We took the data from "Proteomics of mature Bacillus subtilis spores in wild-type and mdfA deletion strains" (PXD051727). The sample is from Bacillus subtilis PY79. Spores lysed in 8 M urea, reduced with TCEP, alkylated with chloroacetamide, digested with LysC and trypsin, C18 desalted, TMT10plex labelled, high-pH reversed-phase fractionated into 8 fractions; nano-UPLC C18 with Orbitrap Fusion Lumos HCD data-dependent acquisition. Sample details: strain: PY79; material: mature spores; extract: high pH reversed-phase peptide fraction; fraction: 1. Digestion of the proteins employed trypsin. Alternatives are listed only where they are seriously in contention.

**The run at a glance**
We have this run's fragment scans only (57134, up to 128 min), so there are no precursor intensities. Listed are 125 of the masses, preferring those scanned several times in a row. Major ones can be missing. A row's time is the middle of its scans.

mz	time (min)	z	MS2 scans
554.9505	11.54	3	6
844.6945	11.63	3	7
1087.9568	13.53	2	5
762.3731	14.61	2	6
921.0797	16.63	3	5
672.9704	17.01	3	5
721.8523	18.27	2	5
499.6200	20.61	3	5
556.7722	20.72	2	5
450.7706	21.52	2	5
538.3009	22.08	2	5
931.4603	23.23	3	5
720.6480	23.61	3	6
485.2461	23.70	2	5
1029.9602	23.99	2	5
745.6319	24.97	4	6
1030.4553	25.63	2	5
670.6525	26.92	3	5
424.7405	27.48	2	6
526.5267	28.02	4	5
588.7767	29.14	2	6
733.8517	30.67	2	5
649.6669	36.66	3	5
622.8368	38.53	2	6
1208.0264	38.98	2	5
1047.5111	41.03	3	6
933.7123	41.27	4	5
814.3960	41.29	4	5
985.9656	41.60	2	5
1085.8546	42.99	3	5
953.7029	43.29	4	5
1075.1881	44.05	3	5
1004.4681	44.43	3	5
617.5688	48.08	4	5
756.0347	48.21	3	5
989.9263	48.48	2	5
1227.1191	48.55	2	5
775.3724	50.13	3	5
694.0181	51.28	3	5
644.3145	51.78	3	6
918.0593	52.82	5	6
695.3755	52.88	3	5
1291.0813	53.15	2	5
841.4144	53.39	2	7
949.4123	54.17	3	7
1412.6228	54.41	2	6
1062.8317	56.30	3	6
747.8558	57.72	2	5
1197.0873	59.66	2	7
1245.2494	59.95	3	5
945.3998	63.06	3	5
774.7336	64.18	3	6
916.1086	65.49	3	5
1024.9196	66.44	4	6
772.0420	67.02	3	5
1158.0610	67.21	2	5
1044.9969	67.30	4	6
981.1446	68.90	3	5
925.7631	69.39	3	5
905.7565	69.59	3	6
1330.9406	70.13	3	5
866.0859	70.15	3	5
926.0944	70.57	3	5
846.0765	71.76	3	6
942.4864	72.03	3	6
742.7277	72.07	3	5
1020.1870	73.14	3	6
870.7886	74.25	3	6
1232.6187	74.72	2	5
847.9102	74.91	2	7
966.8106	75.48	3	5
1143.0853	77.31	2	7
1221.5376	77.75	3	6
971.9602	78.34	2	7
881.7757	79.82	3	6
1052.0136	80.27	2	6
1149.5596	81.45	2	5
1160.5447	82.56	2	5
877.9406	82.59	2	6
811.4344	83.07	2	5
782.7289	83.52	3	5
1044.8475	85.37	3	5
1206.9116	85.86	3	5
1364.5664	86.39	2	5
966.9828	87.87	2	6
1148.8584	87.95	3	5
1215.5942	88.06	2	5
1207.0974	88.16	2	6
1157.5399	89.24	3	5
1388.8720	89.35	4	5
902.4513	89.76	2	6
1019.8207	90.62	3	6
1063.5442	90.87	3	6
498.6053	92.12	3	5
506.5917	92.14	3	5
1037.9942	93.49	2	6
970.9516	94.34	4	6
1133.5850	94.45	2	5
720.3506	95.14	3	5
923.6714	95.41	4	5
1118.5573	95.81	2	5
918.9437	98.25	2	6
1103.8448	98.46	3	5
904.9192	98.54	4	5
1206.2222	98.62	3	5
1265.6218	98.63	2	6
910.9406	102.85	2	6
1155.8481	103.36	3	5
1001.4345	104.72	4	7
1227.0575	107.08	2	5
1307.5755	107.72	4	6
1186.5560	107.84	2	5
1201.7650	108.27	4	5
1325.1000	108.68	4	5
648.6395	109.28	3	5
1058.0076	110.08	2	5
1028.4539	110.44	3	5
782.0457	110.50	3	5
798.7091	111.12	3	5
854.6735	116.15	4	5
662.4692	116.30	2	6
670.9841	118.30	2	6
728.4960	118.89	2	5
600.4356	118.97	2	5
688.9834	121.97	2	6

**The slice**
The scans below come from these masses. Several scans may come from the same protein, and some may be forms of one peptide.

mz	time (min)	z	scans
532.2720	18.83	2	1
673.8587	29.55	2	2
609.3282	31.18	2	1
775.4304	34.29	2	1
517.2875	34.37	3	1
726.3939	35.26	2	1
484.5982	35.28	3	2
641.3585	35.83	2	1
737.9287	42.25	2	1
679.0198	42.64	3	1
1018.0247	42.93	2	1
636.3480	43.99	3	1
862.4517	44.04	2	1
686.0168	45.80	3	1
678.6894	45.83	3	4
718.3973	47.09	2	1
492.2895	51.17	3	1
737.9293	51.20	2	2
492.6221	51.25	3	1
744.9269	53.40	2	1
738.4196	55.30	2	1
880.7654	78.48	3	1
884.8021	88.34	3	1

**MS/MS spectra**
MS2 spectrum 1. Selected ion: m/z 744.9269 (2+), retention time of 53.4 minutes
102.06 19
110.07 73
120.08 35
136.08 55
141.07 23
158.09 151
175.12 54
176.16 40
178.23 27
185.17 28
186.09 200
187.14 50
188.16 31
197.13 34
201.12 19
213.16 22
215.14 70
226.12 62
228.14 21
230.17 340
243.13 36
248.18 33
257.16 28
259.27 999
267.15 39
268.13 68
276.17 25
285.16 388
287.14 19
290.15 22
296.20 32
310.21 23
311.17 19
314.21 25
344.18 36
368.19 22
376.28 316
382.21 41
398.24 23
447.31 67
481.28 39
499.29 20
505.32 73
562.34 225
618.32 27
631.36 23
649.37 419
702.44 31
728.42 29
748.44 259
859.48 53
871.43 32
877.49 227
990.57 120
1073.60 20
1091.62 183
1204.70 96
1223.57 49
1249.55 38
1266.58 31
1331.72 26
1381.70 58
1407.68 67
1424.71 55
Ions assigned: 649.37 y4, 285.16 b3, 230.17 tag ion, 376.28 y1, 748.44 y5, 877.49 y6, 562.34 y3, 186.09 b2, 1091.62 y8, 158.09 a2, 990.57 y7, 1204.70 y9, 505.32 y2, 215.14 internal-IT, 268.13 b3-17, 859.48 y6-18, 187.14 internal-IT-28, 481.28 b5-18, 267.15 b3-18, 243.13 internal-LE, 344.18 internal-TLE, 197.13 internal-IT-18, 296.20 internal-VIT-18, 257.16 a3, 185.17 internal-VI-28, 314.21 internal-VIT, 398.24 b4, 631.36 y4-18, 213.16 internal-VI, 499.29 b5, 1073.60 y8-18, 102.06 E immonium
Interpretation: NAVITLEVSGEK(tmt) (secure)
From: General stress protein Ctc (ctc, P14194)

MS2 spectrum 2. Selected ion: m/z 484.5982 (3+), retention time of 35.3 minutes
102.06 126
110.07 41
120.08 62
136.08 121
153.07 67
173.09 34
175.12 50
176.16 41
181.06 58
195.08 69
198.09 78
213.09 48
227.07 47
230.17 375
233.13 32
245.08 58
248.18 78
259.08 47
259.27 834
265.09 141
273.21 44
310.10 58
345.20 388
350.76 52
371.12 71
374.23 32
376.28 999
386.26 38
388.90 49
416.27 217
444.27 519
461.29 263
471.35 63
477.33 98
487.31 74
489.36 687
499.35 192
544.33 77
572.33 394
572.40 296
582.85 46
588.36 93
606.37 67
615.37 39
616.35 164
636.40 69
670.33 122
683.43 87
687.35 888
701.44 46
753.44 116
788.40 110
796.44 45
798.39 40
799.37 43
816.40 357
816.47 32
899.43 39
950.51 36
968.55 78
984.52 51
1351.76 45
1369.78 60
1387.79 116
Ions assigned: 376.28 y1, 687.35 b4, 489.36 y2, 444.27 b2, 572.33 b3, 345.20 b1, 230.17 tag ion, 816.40 b5, 572.40 y3-64, 416.27 a2, 102.06 E immonium, 670.33 b4-17, 788.40 a5, 544.33 a3, 636.40 y3, 471.35 y2-18, 245.08 internal-DE, 227.07 internal-DE-18, 701.44 y4-64, 799.37 b5-17, 798.39 b5-18, 899.43 b6-64, 816.47 y5-64
Interpretation: (tmt)-DVQDEM(ox)LK(tmt) (secure)
From: 3-oxoacyl-[acyl-carrier-protein] reductase FabG (fabG, P51831)

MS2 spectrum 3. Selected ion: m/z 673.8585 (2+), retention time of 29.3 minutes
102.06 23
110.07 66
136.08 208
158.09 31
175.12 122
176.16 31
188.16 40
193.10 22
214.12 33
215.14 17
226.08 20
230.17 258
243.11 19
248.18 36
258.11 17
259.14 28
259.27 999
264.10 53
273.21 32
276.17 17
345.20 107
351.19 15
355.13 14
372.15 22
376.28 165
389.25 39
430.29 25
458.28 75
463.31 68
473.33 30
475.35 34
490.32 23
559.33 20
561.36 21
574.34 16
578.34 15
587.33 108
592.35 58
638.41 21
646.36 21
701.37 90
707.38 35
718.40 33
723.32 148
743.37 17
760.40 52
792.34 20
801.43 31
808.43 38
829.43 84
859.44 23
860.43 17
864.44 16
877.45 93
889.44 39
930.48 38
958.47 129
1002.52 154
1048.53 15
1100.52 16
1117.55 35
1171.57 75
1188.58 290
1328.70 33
Ions assigned: 230.17 tag ion, 1002.52 y8, 958.47 b6, 175.12 y1, 587.33 b3, 345.20 b1, 701.37 b4, 829.43 b5, 458.28 b2, 760.40 y6, 389.25 y3, 889.44 y7, 930.48 a6, 801.43 a5, 158.09 y1-17, 259.14 y2-17, 430.29 a2, 102.06 E immonium, 372.15 internal-ENQ, 646.36 y5, 559.33 a3, 743.37 y6-17, 276.17 y2
Interpretation: (tmt)-DIENQEITR (secure)
From: Uncharacterized protein YxjH (yxjH, P42319)

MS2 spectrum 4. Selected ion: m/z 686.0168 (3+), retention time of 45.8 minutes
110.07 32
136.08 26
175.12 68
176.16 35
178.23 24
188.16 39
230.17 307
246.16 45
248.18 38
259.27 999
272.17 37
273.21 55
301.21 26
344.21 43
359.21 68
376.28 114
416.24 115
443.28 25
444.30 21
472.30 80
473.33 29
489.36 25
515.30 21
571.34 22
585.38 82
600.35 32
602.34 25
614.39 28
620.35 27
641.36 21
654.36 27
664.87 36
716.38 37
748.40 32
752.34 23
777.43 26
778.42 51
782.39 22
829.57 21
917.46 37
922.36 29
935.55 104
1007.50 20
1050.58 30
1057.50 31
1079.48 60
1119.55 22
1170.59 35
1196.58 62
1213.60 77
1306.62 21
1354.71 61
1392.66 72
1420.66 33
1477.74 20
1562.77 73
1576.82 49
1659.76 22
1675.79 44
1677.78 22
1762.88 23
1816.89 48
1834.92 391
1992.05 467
Ions assigned: 230.17 tag ion, 416.24 b2, 376.28 y1, 1392.66 a11, 1079.48 b8, 273.21 a1, 1576.82 y12-64, 716.38 b5, 1420.66 b11, 1050.58 y7-64, 301.21 b1, 602.34 b4, 489.36 y2, 1306.62 b10, 515.30 b3
Interpretation: (tmt)-ADVSNPEDVQNM(ox)IK(tmt) plus a sodium ion in place of a proton (+21.982 Da), site not determined (uncertain)
From: 3-oxoacyl-[acyl-carrier-protein] reductase FabG (fabG, P51831), if the peptide is right

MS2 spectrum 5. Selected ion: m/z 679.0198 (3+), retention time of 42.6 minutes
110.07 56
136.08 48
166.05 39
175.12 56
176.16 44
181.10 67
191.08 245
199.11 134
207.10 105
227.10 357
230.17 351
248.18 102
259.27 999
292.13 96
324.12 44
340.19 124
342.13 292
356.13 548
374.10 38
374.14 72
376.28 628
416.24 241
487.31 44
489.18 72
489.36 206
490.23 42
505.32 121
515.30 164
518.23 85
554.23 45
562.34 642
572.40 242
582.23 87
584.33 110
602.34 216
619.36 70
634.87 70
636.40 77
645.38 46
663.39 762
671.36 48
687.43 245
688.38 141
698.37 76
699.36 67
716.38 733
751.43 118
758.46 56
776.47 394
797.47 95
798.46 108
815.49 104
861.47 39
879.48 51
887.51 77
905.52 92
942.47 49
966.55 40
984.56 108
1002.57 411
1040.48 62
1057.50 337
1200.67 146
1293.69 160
Ions assigned: 716.38 b5, 376.28 y1, 230.17 tag ion, 1057.50 b8, 342.13 internal-PED, 687.43 y4-64, 572.40 y3-64, 416.24 b2, 602.34 b4, 489.36 y2, 515.30 b3, 688.38 a5, 751.43 y4, 584.33 b4-18, 815.49 y5-64, 636.40 y3, 698.37 b5-18, 1040.48 b8-17, 879.48 y5, 942.47 b7, 487.31 a3, 324.12 internal-PED-18
Interpretation: (tmt)-ADVSNPEDVQN(deam)M(ox)IK(tmt) (secure)
From: 3-oxoacyl-[acyl-carrier-protein] reductase FabG (fabG, P51831)

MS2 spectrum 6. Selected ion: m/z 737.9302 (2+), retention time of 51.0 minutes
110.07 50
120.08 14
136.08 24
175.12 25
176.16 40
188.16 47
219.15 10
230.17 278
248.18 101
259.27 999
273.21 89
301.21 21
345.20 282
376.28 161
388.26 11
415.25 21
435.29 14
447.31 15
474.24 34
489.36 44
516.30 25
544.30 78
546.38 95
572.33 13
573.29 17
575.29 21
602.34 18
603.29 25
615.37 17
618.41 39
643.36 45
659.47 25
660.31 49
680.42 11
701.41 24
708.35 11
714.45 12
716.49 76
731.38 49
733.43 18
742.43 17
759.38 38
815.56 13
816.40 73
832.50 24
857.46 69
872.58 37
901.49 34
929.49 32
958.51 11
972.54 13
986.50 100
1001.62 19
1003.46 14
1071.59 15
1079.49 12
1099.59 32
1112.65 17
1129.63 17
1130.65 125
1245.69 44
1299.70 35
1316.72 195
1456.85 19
Ions assigned: 230.17 tag ion, 376.28 y1, 986.50 b7, 273.21 a1, 544.30 b3, 857.46 b6, 643.36 b4, 489.36 y2, 618.41 y3, 1099.59 b8, 516.30 a3, 832.50 y5, 301.21 b1, 415.25 b2, 733.43 y4, 615.37 a4, 742.43 b5, 1071.59 a8, 958.51 a7
Interpretation: (tmt)-ANEVVDEIK(tmt) (secure)
From: 3-oxoacyl-[acyl-carrier-protein] reductase FabG (fabG, P51831)

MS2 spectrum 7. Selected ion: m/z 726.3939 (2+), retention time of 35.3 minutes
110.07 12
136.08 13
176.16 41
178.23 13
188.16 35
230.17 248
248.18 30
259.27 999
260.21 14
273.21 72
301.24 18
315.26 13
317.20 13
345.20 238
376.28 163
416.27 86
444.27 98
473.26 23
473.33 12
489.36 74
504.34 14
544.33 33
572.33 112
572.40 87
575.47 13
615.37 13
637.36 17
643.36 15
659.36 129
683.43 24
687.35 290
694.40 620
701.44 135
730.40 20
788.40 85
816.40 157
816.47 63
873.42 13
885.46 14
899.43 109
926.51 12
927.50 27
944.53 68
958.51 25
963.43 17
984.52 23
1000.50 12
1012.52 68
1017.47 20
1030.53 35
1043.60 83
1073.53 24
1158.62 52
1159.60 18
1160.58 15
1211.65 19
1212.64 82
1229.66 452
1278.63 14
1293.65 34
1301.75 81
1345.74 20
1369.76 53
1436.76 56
Same neutral mass as scan 2, at another charge and at about the same time. Recurring here: that scan's b1, b2, b3, b4, b5, y1 and y2.
Ions assigned: 694.40 precursor-64(2+), 687.35 b4, 230.17 tag ion, 345.20 b1, 376.28 y1, 816.40 b5, 701.44 y4-64, 659.36 a4, 572.33 b3, 899.43 b6-64, 444.27 b2, 572.40 y3-64, 416.27 a2, 788.40 a5, 1043.60 y7-64, 489.36 y2, 944.53 y6-64, 1012.52 b7-64, 816.47 y5-64, 544.33 a3, 963.43 b6, 317.20 a1
Interpretation: (tmt)-DVQDEM(ox)LK(tmt) (secure)
From: 3-oxoacyl-[acyl-carrier-protein] reductase FabG (fabG, P51831)

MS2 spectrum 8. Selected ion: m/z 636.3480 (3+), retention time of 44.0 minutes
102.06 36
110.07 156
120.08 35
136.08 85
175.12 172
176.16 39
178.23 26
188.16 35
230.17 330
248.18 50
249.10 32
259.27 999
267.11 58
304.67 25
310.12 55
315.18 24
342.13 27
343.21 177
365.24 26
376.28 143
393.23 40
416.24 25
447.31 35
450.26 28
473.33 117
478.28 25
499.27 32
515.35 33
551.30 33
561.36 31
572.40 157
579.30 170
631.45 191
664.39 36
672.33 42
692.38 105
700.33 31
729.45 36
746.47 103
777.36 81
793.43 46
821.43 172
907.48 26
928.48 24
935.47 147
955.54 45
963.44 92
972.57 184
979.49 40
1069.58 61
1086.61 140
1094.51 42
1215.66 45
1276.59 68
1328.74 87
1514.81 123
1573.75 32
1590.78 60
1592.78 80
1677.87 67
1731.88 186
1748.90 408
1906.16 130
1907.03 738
Ions assigned: 1907.03 precursor, 230.17 tag ion, 631.45 y3, 972.57 y6, 821.43 b5, 175.12 y1, 579.30 b3, 935.47 b6, 1086.61 y7, 1514.81 y11, 692.38 b4, 746.47 y4, 1328.74 y9, 136.08 Y immonium, 1276.59 b9, 1069.58 y7-17, 793.43 a5, 955.54 y6-17, 1215.66 y8, 393.23 b1, 102.06 E immonium, 664.39 a4, 729.45 y4-17, 515.35 y2-17, 551.30 a3, 450.26 b2, 342.13 internal-PED, 365.24 a1, 907.48 a6, 478.28 y6-17(2+)
Interpretation: (tmt)-YGELENPEDVK(tmt)R (secure)
From: Uncharacterized protein YxjH (yxjH, P42319)

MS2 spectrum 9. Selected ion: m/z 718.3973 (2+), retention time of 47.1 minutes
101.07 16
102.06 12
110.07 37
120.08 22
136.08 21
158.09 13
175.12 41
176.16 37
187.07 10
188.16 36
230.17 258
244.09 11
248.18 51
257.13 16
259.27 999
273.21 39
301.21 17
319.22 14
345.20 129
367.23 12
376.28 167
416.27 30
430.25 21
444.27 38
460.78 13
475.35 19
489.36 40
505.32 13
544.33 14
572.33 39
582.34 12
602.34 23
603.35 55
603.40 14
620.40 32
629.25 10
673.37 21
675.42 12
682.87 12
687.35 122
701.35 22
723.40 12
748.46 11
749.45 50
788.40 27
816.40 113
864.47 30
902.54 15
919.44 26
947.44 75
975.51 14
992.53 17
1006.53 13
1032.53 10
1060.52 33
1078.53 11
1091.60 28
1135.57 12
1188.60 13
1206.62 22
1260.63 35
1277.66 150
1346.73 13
Relative to scan 2, this peptide measures about 15.99 Da lighter. Recurring here: that scan's b1, b2, b3, b4, b5, y1 and y2. Shifted by that mass: scan 2's y3 to 620.40.
Ions assigned: 230.17 tag ion, 376.28 y1, 345.20 b1, 687.35 b4, 816.40 b5, 947.44 b6, 749.45 y4, 489.36 y2, 572.33 b3, 444.27 b2, 1060.52 b7, 620.40 y3, 416.27 a2, 864.47 y5, 1091.60 y7, 788.40 a5, 919.44 a6, 992.53 y6, 101.07 Q immonium, 544.33 a3, 975.51 y6-17, 102.06 E immonium, 1032.53 a7
Interpretation: (tmt)-DVQDEMLK(tmt) (secure)
From: 3-oxoacyl-[acyl-carrier-protein] reductase FabG (fabG, P51831)

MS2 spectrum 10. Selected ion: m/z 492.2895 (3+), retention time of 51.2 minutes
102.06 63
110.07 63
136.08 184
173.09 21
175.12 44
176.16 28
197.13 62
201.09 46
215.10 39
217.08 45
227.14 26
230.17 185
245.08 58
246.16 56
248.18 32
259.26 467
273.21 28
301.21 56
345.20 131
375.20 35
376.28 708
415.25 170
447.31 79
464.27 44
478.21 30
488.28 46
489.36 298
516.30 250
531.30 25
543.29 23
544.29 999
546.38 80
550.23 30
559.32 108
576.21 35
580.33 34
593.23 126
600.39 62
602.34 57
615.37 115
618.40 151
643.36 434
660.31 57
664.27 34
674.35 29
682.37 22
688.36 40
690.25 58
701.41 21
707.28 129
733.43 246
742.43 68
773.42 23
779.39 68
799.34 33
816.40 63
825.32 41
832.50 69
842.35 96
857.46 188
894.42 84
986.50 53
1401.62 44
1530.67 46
Same neutral mass as scan 6, in a different charge state and at about the same time. The peaks in common include that scan's b5, b6, b7, y1, y2, y3, y4 and y5.
Ions assigned: 544.29 b3, 376.28 y1, 643.36 b4, 489.36 y2, 516.30 a3, 733.43 y4, 857.46 b6, 230.17 tag ion, 415.25 b2, 618.40 y3, 615.37 a4, 832.50 y5, 742.43 b5, 102.06 E immonium, 600.39 y3-18, 245.08 internal-DE, 301.21 b1, 986.50 b7, 217.08 internal-DE-28, 215.10 internal-VD, 273.21 a1
Interpretation: (tmt)-ANEVVDEIK(tmt) (secure)
From: 3-oxoacyl-[acyl-carrier-protein] reductase FabG (fabG, P51831)

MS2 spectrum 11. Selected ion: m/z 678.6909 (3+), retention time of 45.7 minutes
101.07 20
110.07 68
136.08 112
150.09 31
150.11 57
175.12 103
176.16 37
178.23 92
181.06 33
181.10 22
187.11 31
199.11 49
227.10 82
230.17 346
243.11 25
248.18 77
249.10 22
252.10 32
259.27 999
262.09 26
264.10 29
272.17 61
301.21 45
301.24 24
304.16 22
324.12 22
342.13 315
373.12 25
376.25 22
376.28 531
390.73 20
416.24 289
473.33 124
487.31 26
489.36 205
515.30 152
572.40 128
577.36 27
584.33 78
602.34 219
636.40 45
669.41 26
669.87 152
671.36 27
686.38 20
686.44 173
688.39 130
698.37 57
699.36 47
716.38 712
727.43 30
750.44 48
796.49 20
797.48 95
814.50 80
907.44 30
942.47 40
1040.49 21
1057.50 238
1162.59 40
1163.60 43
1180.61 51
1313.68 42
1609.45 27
Compared with scan 5, the neutral mass is about 0.99 Da lighter. The peaks in common include scan 5's b3, b4, b5, b7, b8, y1, y2 and y3. Shifted by that mass: that scan's y4 to 750.44.
Ions assigned: 716.38 b5, 376.28 y1, 230.17 tag ion, 342.13 internal-PED, 416.24 b2, 1057.50 b8, 602.34 b4, 489.36 y2, 686.44 y4-64, 515.30 b3, 688.39 a5, 572.40 y3-64, 227.10 internal-PE, 814.50 y5-64, 584.33 b4-18, 698.37 b5-18, 199.11 internal-PE-28, 750.44 y4, 636.40 y3, 301.21 b1, 942.47 b7, 187.11 internal-VS, 487.31 a3, 262.09 internal-NM(ox), 243.11 internal-QN, 324.12 internal-PED-18, 101.07 Q immonium
Interpretation: (tmt)-ADVSNPEDVQNM(ox)IK(tmt) (secure)
From: 3-oxoacyl-[acyl-carrier-protein] reductase FabG (fabG, P51831)

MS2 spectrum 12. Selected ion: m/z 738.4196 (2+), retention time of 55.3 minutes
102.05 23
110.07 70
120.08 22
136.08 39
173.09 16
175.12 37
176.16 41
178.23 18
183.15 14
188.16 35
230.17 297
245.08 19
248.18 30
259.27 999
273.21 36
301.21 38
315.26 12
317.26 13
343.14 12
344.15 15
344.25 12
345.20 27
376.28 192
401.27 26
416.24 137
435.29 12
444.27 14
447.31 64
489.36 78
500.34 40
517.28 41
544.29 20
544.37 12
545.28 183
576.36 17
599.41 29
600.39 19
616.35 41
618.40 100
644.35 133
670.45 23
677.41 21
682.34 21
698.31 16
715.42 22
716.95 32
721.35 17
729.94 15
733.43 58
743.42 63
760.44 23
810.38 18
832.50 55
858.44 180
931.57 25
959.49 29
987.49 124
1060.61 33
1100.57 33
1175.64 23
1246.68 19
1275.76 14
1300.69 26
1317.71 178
Compared with scan 10, this peptide measures about 0.98 Da heavier. The peaks in common include that scan's b1, y1, y2, y3, y4 and y5. Moved by the same mass: that scan's b2 to 416.24, b3 to 545.28, b4 to 644.35, b5 to 743.42, b6 to 858.44.
Ions assigned: 230.17 tag ion, 376.28 y1, 545.28 b3, 858.44 b6, 416.24 b2, 644.35 b4, 987.49 b7, 618.40 y3, 489.36 y2, 743.42 b5, 733.43 y4, 832.50 y5, 616.35 a4, 517.28 a3, 301.21 b1, 273.21 a1, 1060.61 y7, 1100.57 b8, 959.49 a7, 931.57 y6, 102.05 E immonium, 1175.64 y8, 715.42 y4-18, 600.39 y3-18, 344.15 internal-N(deam)EV
Interpretation: (tmt)-AN(deam)EVVDEIK(tmt) (secure)
From: 3-oxoacyl-[acyl-carrier-protein] reductase FabG (fabG, P51831)

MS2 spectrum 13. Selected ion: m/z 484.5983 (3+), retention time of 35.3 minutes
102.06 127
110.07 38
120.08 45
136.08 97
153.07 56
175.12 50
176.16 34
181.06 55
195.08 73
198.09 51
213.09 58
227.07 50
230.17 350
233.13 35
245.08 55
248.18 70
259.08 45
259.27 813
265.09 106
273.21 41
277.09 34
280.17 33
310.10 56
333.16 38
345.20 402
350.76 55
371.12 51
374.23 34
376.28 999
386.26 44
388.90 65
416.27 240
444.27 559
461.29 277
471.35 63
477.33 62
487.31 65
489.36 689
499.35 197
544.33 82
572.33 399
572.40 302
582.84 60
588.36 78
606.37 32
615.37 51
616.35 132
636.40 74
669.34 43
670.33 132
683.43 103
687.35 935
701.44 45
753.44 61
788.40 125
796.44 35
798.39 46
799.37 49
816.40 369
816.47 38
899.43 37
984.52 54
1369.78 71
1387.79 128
The same neutral mass as scan 7, in a different charge state and at about the same time. The peaks in common include that scan's b1, b2, b3, b4, b5, y1 and y2.
Ions assigned: 376.28 y1, 687.35 b4, 489.36 y2, 444.27 b2, 345.20 b1, 572.33 b3, 816.40 b5, 230.17 tag ion, 572.40 y3-64, 416.27 a2, 670.33 b4-17, 102.06 E immonium, 788.40 a5, 544.33 a3, 636.40 y3, 471.35 y2-18, 245.08 internal-DE, 227.07 internal-DE-18, 799.37 b5-17, 798.39 b5-18, 701.44 y4-64, 259.08 internal-EM(ox)-18, 669.34 b4-18, 816.47 y5-64, 899.43 b6-64, 277.09 internal-EM(ox)
Interpretation: (tmt)-DVQDEM(ox)LK(tmt) (secure)
From: 3-oxoacyl-[acyl-carrier-protein] reductase FabG (fabG, P51831)

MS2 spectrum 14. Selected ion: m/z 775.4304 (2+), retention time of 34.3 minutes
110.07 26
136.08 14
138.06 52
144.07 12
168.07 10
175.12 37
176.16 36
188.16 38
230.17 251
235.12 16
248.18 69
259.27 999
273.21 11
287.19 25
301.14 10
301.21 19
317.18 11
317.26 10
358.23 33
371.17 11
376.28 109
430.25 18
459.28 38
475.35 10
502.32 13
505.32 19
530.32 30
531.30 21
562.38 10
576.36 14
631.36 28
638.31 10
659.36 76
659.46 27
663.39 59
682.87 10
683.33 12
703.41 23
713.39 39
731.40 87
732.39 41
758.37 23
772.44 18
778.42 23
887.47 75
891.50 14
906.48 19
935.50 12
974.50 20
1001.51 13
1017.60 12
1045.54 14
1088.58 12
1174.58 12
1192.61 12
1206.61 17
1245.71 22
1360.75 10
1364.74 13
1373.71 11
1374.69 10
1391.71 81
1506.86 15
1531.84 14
Ions assigned: 230.17 tag ion, 376.28 y1, 659.36 b5, 887.47 b7, 663.39 y4, 459.28 b3, 358.23 b2, 530.32 b4, 631.36 a5, 287.19 b1, 778.42 y5, 974.50 b8, 505.32 y2, 772.44 b6, 1045.54 b9, 576.36 y3, 891.50 y6, 502.32 a4, 1174.58 b10
Interpretation: (tmt)-GATAEIDSAEK(tmt) (secure)
From: Uncharacterized protein YdhK (ydhK, O05503)

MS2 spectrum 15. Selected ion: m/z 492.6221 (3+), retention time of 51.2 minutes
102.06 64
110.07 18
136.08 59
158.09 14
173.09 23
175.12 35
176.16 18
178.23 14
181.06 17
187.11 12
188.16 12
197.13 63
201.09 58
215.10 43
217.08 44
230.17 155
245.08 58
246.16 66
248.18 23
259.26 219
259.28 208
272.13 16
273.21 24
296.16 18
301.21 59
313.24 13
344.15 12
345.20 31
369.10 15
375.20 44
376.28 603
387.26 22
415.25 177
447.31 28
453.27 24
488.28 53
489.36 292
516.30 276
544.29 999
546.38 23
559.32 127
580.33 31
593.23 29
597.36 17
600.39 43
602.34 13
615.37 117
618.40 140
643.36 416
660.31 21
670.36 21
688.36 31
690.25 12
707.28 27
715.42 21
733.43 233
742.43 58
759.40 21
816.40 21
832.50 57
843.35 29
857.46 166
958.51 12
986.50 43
Ions assigned: 544.29 b3, 376.28 y1, 643.36 b4, 489.36 y2, 516.30 a3, 733.43 y4, 415.25 b2, 857.46 b6, 230.17 tag ion, 618.40 y3, 615.37 a4, 102.06 E immonium, 301.21 b1, 245.08 internal-DE, 742.43 b5, 832.50 y5, 217.08 internal-DE-28, 986.50 b7, 600.39 y3-18, 215.10 internal-VD, 273.21 a1, 387.26 a2, 715.42 y4-18, 187.11 internal-VD-28, 344.15 internal-VDE, 958.51 a7
Interpretation: (tmt)-ANEVVDEIK(tmt) via the M+1 peak (secure)
From: 3-oxoacyl-[acyl-carrier-protein] reductase FabG (fabG, P51831)

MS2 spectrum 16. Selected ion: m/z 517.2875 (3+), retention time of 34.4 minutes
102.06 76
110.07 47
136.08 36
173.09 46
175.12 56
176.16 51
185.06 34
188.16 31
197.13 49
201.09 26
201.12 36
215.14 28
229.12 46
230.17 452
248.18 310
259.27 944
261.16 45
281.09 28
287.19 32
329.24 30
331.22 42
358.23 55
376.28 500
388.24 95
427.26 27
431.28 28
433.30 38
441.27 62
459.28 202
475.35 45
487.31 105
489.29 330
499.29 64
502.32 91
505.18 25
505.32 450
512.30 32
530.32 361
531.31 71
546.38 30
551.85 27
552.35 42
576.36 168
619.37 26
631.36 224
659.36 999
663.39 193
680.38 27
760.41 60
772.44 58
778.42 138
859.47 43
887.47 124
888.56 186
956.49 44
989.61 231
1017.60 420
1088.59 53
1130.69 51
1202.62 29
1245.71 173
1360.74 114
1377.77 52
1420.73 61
Same neutral mass as scan 14, in a different charge state and at about the same time. Shared peaks include scan 14's b5, b6, b7, y1, y2, y3, y4 and y5.
Ions assigned: 659.36 b5, 376.28 y1, 230.17 tag ion, 505.32 y2, 530.32 b4, 631.36 a5, 459.28 b3, 663.39 y4, 576.36 y3, 778.42 y5, 887.47 b7, 487.31 y2-18, 502.32 a4, 102.06 E immonium, 441.27 b3-18, 760.41 y5-18, 772.44 b6, 358.23 b2, 229.12 internal-ID, 173.09 internal-AT, 956.49 b8-18, 859.47 a7, 201.12 internal-ID-28, 512.30 b4-18, 287.19 b1, 431.28 a3, 201.09 internal-AE
Interpretation: (tmt)-GATAEIDSAEK(tmt) (secure)
From: Uncharacterized protein YdhK (ydhK, O05503)

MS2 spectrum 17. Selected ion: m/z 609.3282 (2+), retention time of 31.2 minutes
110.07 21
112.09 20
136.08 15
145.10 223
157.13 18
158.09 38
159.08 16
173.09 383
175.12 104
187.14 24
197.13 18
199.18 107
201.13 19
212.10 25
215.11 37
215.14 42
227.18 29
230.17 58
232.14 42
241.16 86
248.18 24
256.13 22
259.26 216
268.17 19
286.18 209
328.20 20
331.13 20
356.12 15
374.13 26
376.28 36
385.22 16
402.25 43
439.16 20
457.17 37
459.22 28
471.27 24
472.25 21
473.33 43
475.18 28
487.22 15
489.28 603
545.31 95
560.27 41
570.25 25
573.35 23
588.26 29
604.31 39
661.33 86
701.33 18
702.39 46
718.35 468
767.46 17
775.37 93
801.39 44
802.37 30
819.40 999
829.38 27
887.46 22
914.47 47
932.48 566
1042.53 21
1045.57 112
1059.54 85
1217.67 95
Ions assigned: 819.40 y9, 489.28 y5, 932.48 y10, 718.35 y8, 173.09 b2, 145.10 a2, 286.18 b3, 1045.57 y11, 199.18 internal-II-28, 175.12 y1, 661.33 y7, 914.47 y10-18, 801.39 y9-18, 402.25 y4, 232.14 y2, 215.14 internal-IT, 604.31 y6, 158.09 y1-17, 215.11 y2-17, 802.37 y9-17, 227.18 internal-II, 187.14 internal-IT-28, 471.27 y5-18, 472.25 y5-17, 331.13 internal-TGGD, 328.20 y3-17, 112.09 R-17 immonium, 268.17 b3-18, 197.13 internal-IT-18, 701.33 y8-17, 385.22 y4-17, 159.08 internal-TG
Interpretation: TAIITGGDSGIGR (secure)
From: Uncharacterized oxidoreductase YhxC (yhxC, P40397)

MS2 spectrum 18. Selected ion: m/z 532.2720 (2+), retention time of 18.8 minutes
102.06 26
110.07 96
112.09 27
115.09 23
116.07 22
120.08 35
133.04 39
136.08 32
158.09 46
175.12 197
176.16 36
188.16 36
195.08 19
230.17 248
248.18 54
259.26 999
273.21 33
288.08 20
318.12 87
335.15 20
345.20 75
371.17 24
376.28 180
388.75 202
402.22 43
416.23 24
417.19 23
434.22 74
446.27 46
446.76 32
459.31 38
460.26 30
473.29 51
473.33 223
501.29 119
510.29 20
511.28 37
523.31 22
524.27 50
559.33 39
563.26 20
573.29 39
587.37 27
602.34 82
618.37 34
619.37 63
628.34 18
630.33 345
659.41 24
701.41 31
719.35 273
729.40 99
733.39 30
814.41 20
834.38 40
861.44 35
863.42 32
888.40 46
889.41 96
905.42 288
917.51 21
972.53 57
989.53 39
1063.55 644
Ions assigned: 1063.55 precursor, 630.33 b4, 719.35 y6, 230.17 tag ion, 175.12 y1, 501.29 b3, 729.40 b5, 318.12 y2-17, 602.34 a4, 345.20 b1, 434.22 y3, 473.29 a3, 158.09 y1-17, 402.22 b2, 133.04 C(cam) immonium, 701.41 a5, 112.09 R-17 immonium, 102.06 E immonium, 417.19 y3-17, 335.15 y2, 563.26 y4
Interpretation: (tmt)-DGVEVC(cam)R (secure)
From: Transcriptional regulatory protein WalR (walR, P37478)

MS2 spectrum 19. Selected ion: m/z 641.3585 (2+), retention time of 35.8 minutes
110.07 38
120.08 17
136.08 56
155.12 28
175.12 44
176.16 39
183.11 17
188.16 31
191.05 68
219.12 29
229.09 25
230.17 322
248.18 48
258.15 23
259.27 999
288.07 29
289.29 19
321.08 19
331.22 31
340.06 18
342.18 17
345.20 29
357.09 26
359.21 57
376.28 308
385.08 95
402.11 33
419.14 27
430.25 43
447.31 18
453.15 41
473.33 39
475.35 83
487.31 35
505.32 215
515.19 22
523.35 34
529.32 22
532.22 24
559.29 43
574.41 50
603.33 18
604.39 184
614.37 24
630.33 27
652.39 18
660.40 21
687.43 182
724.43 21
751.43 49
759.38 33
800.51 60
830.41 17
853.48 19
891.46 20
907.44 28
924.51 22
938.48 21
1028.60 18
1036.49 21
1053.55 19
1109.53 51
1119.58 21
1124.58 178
Ions assigned: 230.17 tag ion, 376.28 y1, 359.21 b1, 430.25 b2, 559.29 b3, 523.35 y2, 759.38 b5, 331.22 a1, 630.33 b4, 652.39 y3, 120.08 F immonium
Interpretation: (tmt)-EAEAEFK(tmt) (probable)
From: NDP-glycosyltransferase YjiC (yjiC, O34539)

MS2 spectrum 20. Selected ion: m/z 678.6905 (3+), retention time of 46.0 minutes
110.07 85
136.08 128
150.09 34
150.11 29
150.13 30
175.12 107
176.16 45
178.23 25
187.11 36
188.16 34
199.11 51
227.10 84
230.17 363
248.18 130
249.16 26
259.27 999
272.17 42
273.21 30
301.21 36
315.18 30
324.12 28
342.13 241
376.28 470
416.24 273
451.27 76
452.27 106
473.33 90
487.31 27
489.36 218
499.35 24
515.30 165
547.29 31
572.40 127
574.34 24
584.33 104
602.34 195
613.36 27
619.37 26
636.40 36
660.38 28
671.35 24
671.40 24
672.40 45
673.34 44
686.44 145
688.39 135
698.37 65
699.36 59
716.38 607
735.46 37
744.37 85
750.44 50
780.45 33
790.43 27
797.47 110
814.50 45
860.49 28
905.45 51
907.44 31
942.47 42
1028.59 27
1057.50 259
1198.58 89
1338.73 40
Same precursor as scan 11 and at about the same time. The peaks in common include that scan's b4, b5, b7, b8, y1, y2, y3 and y4.
Ions assigned: 716.38 b5, 376.28 y1, 230.17 tag ion, 416.24 b2, 1057.50 b8, 342.13 internal-PED, 489.36 y2, 602.34 b4, 515.30 b3, 686.44 y4-64, 688.39 a5, 572.40 y3-64, 584.33 b4-18, 698.37 b5-18, 750.44 y4, 814.50 y5-64, 942.47 b7, 636.40 y3, 301.21 b1, 273.21 a1, 324.12 internal-PED-18, 487.31 a3, 619.37 y3-17, 574.34 a4
Interpretation: (tmt)-ADVSNPEDVQNM(ox)IK(tmt) (secure)
From: 3-oxoacyl-[acyl-carrier-protein] reductase FabG (fabG, P51831)

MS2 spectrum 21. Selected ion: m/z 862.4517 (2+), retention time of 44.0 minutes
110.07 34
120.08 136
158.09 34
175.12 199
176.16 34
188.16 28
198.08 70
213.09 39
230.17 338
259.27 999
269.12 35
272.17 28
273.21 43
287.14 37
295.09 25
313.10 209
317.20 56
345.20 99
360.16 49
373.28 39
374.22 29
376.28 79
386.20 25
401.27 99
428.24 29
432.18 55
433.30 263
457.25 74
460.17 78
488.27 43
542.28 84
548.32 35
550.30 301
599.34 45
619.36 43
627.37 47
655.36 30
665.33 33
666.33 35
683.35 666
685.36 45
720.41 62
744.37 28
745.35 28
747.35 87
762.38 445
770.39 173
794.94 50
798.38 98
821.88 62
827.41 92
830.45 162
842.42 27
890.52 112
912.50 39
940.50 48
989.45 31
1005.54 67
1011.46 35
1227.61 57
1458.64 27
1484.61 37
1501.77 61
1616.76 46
Ions assigned: 230.17 tag ion, 433.30 y2, 770.39 b5-64, 830.45 precursor-64(2+), 890.52 y7, 345.20 b1, 827.41 b6-64, 542.28 b3-64, 376.28 y1, 1005.54 y8, 720.41 y5, 1227.61 b10-64, 317.20 a1, 940.50 b7-64, 619.36 y4, 548.32 y3, 655.36 b4-64, 428.24 b2-64
Interpretation: (tmt)-DM(ox)NIDGITADGK(tmt) (probable)
From: Aminopeptidase AmpS (ampS, P39762)

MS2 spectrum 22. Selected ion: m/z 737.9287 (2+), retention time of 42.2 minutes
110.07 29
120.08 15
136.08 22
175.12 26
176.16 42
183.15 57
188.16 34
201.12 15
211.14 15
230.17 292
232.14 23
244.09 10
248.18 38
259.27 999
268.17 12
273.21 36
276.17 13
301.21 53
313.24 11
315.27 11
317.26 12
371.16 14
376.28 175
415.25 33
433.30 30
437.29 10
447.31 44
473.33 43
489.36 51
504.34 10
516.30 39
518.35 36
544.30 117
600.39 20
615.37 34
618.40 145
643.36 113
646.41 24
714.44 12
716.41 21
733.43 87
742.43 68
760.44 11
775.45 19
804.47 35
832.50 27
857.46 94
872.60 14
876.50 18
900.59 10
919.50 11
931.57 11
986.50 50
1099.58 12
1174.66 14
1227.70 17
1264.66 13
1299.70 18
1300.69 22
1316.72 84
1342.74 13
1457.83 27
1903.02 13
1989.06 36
The same precursor as scan 6, but 9 min earlier. The peaks in common include that scan's b6, b7, b8, y1, y2, y3, y4 and y5.
Ions assigned: 230.17 tag ion, 376.28 y1, 618.40 y3, 544.30 b3, 643.36 b4, 857.46 b6, 733.43 y4, 742.43 b5, 301.21 b1, 489.36 y2, 986.50 b7, 516.30 a3, 273.21 a1, 615.37 a4, 415.25 b2, 832.50 y5, 716.41 y4-17, 600.39 y3-18, 1174.66 y8, 1099.58 b8, 714.44 a5, 931.57 y6
Interpretation: (tmt)-ANEVVDEIK(tmt) (secure)
From: 3-oxoacyl-[acyl-carrier-protein] reductase FabG (fabG, P51831)

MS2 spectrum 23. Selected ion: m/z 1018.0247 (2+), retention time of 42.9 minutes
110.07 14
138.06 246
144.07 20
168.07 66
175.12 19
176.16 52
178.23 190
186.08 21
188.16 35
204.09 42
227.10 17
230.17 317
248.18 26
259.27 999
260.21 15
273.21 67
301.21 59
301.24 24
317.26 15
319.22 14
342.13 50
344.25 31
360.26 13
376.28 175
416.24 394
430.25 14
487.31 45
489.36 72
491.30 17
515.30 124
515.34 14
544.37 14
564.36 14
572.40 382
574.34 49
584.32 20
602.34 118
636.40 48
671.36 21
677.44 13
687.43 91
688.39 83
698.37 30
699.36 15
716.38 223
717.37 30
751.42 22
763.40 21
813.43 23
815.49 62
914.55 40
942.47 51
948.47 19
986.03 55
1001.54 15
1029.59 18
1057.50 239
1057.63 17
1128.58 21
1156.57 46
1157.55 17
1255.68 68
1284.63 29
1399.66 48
Same neutral mass as scan 5, in a different charge state and at about the same time. Shared peaks include scan 5's b4, b5, b7, b8, y1, y2, y3 and y4.
Ions assigned: 416.24 b2, 572.40 y3-64, 230.17 tag ion, 1057.50 b8, 716.38 b5, 376.28 y1, 515.30 b3, 602.34 b4, 687.43 y4-64, 688.39 a5, 489.36 y2, 1255.68 y9-64, 273.21 a1, 815.49 y5-64, 301.21 b1, 986.03 precursor-64(2+), 942.47 b7, 342.13 internal-PED, 574.34 a4, 636.40 y3, 1399.66 b11, 1156.57 b9, 487.31 a3, 914.55 y6-64, 698.37 b5-18, 1284.63 b10, 813.43 b6, 751.42 y4, 1128.58 a9, 584.32 b4-18, 1029.59 y7-64, 699.36 b5-17
Interpretation: (tmt)-ADVSNPEDVQN(deam)M(ox)IK(tmt) (secure)
From: 3-oxoacyl-[acyl-carrier-protein] reductase FabG (fabG, P51831)

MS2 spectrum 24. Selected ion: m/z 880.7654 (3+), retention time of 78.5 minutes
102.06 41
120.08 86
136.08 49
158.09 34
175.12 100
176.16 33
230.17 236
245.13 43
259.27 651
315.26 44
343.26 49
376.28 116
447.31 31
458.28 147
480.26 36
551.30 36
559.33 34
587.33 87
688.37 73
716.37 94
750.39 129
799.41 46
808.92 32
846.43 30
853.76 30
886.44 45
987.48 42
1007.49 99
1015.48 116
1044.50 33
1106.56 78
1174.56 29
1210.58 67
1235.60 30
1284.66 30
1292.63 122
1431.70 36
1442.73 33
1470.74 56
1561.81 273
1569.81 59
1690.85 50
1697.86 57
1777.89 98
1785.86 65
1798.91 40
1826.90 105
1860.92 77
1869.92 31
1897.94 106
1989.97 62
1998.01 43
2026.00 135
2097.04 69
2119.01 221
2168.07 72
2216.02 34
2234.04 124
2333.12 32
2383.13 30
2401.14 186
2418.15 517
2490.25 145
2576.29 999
Ions assigned: 1561.81 y14, 230.17 tag ion, 2119.01 y19-64, 458.28 b2, 2026.00 b16-64, 750.39 y7, 2234.04 y20-64, 1292.63 y12, 1015.48 b7-64, 1897.94 b15-64, 1826.90 b14-64, 175.12 y1, 1007.49 y9, 1777.89 y16, 716.37 b4, 587.33 b3, 120.08 F immonium, 1106.56 y10, 1860.92 y17-64, 688.37 a4, 2168.07 b18-64, 2097.04 b17-64, 1989.97 y18-64, 1569.81 b12-64, 1697.86 b13-64, 1470.74 b11-64, 1690.85 y15, 343.26 b1, 799.41 b5-64, 886.44 b6-64, 315.26 a1, 245.13 y2-17, 102.06 E immonium, 551.30 y5, 1431.70 y13-17, 480.26 y4, 158.09 y1-17, 559.33 a3, 1284.66 b9-64, 1235.60 y11
Interpretation: (tmt)-LDEEM(ox)SEIRGEVQEAQAAFSR (secure)
From: GTP pyrophosphokinase YjbM (yjbM, O31611)

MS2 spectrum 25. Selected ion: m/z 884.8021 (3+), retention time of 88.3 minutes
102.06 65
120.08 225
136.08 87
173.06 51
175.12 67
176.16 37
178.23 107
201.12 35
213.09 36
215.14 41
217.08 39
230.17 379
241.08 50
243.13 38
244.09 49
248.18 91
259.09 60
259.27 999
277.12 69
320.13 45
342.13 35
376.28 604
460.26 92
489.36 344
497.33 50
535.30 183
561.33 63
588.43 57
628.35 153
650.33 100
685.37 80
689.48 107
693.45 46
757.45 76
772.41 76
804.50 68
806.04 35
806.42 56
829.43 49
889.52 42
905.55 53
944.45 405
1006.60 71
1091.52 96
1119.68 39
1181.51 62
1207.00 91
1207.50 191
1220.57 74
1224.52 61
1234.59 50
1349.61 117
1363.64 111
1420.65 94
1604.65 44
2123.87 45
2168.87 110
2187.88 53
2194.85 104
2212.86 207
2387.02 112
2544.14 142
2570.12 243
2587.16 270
Ions assigned: 376.28 y1, 944.45 b8, 230.17 tag ion, 489.36 y2, 120.08 F immonium, 628.35 b4, 1349.61 b11, 689.48 y4, 1091.52 b9, 1420.65 b12, 460.26 b2, 685.37 b5, 772.41 b6, 1220.57 b10, 1006.60 y7, 804.50 y5, 102.06 E immonium, 588.43 y3, 905.55 y6, 829.43 b7, 320.13 internal-GDF, 1119.68 y8
Interpretation: (tmt)-ETPAGSGDFEEAILTTDTVIK(tmt) (secure)
From: Arginine biosynthesis bifunctional protein ArgJ (argJ, P36843)

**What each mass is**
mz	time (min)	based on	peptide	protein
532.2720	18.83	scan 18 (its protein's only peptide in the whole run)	(tmt)-DGVEVC(cam)R	walR (rests on one peptide)
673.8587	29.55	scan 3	(tmt)-DIENQEITR	yxjH
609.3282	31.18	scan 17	TAIITGGDSGIGR	yhxC
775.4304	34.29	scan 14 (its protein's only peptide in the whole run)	(tmt)-GATAEIDSAEK(tmt)	ydhK (rests on one peptide)
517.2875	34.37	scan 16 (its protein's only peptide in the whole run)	(tmt)-GATAEIDSAEK(tmt)	ydhK (rests on one peptide)
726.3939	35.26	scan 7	(tmt)-DVQDEM(ox)LK(tmt)	fabG
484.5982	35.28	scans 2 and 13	(tmt)-DVQDEM(ox)LK(tmt)	fabG
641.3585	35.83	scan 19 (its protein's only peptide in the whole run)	(tmt)-EAEAEFK(tmt)	yjiC (rests on one peptide)
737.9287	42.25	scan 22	(tmt)-ANEVVDEIK(tmt)	fabG
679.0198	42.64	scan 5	(tmt)-ADVSNPEDVQN(deam)M(ox)IK(tmt)	fabG
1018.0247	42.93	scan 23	(tmt)-ADVSNPEDVQN(deam)M(ox)IK(tmt)	fabG
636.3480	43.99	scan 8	(tmt)-YGELENPEDVK(tmt)R	yxjH
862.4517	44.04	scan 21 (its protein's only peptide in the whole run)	(tmt)-DM(ox)NIDGITADGK(tmt)	ampS (rests on one peptide)
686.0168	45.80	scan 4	(tmt)-ADVSNPEDVQNM(ox)IK(tmt) and a sodium ion in place of a proton (+21.982 Da), position not fixed by the fragments (only a guess)	fabG, if the peptide is right
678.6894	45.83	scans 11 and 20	(tmt)-ADVSNPEDVQNM(ox)IK(tmt)	fabG
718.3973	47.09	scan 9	(tmt)-DVQDEMLK(tmt)	fabG
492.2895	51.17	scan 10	(tmt)-ANEVVDEIK(tmt)	fabG
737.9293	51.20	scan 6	(tmt)-ANEVVDEIK(tmt)	fabG
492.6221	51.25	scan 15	(tmt)-ANEVVDEIK(tmt) via the M+1 peak	fabG
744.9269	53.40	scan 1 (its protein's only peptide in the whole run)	NAVITLEVSGEK(tmt)	ctc (rests on one peptide)
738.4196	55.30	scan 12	(tmt)-AN(deam)EVVDEIK(tmt)	fabG
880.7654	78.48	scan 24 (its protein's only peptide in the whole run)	(tmt)-LDEEM(ox)SEIRGEVQEAQAAFSR	yjbM (rests on one peptide)
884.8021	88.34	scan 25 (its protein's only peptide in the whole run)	(tmt)-ETPAGSGDFEEAILTTDTVIK(tmt)	argJ (rests on one peptide)

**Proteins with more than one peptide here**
- Scans 2, 5, 6, 7, 9, 10, 11, 12, 13, 15, 20, 22 and 23: 3 peptides of 3-oxoacyl-[acyl-carrier-protein] reductase FabG (fabG, P51831). These scans cover residues 42-50, 61-74 and 198-205 of its 246 residues. Scan 4 may belong here too.
- Scans 3 and 8: 2 peptides of Uncharacterized protein YxjH (yxjH, P42319). These scans cover residues 53-61 and 314-325 of its 377 residues.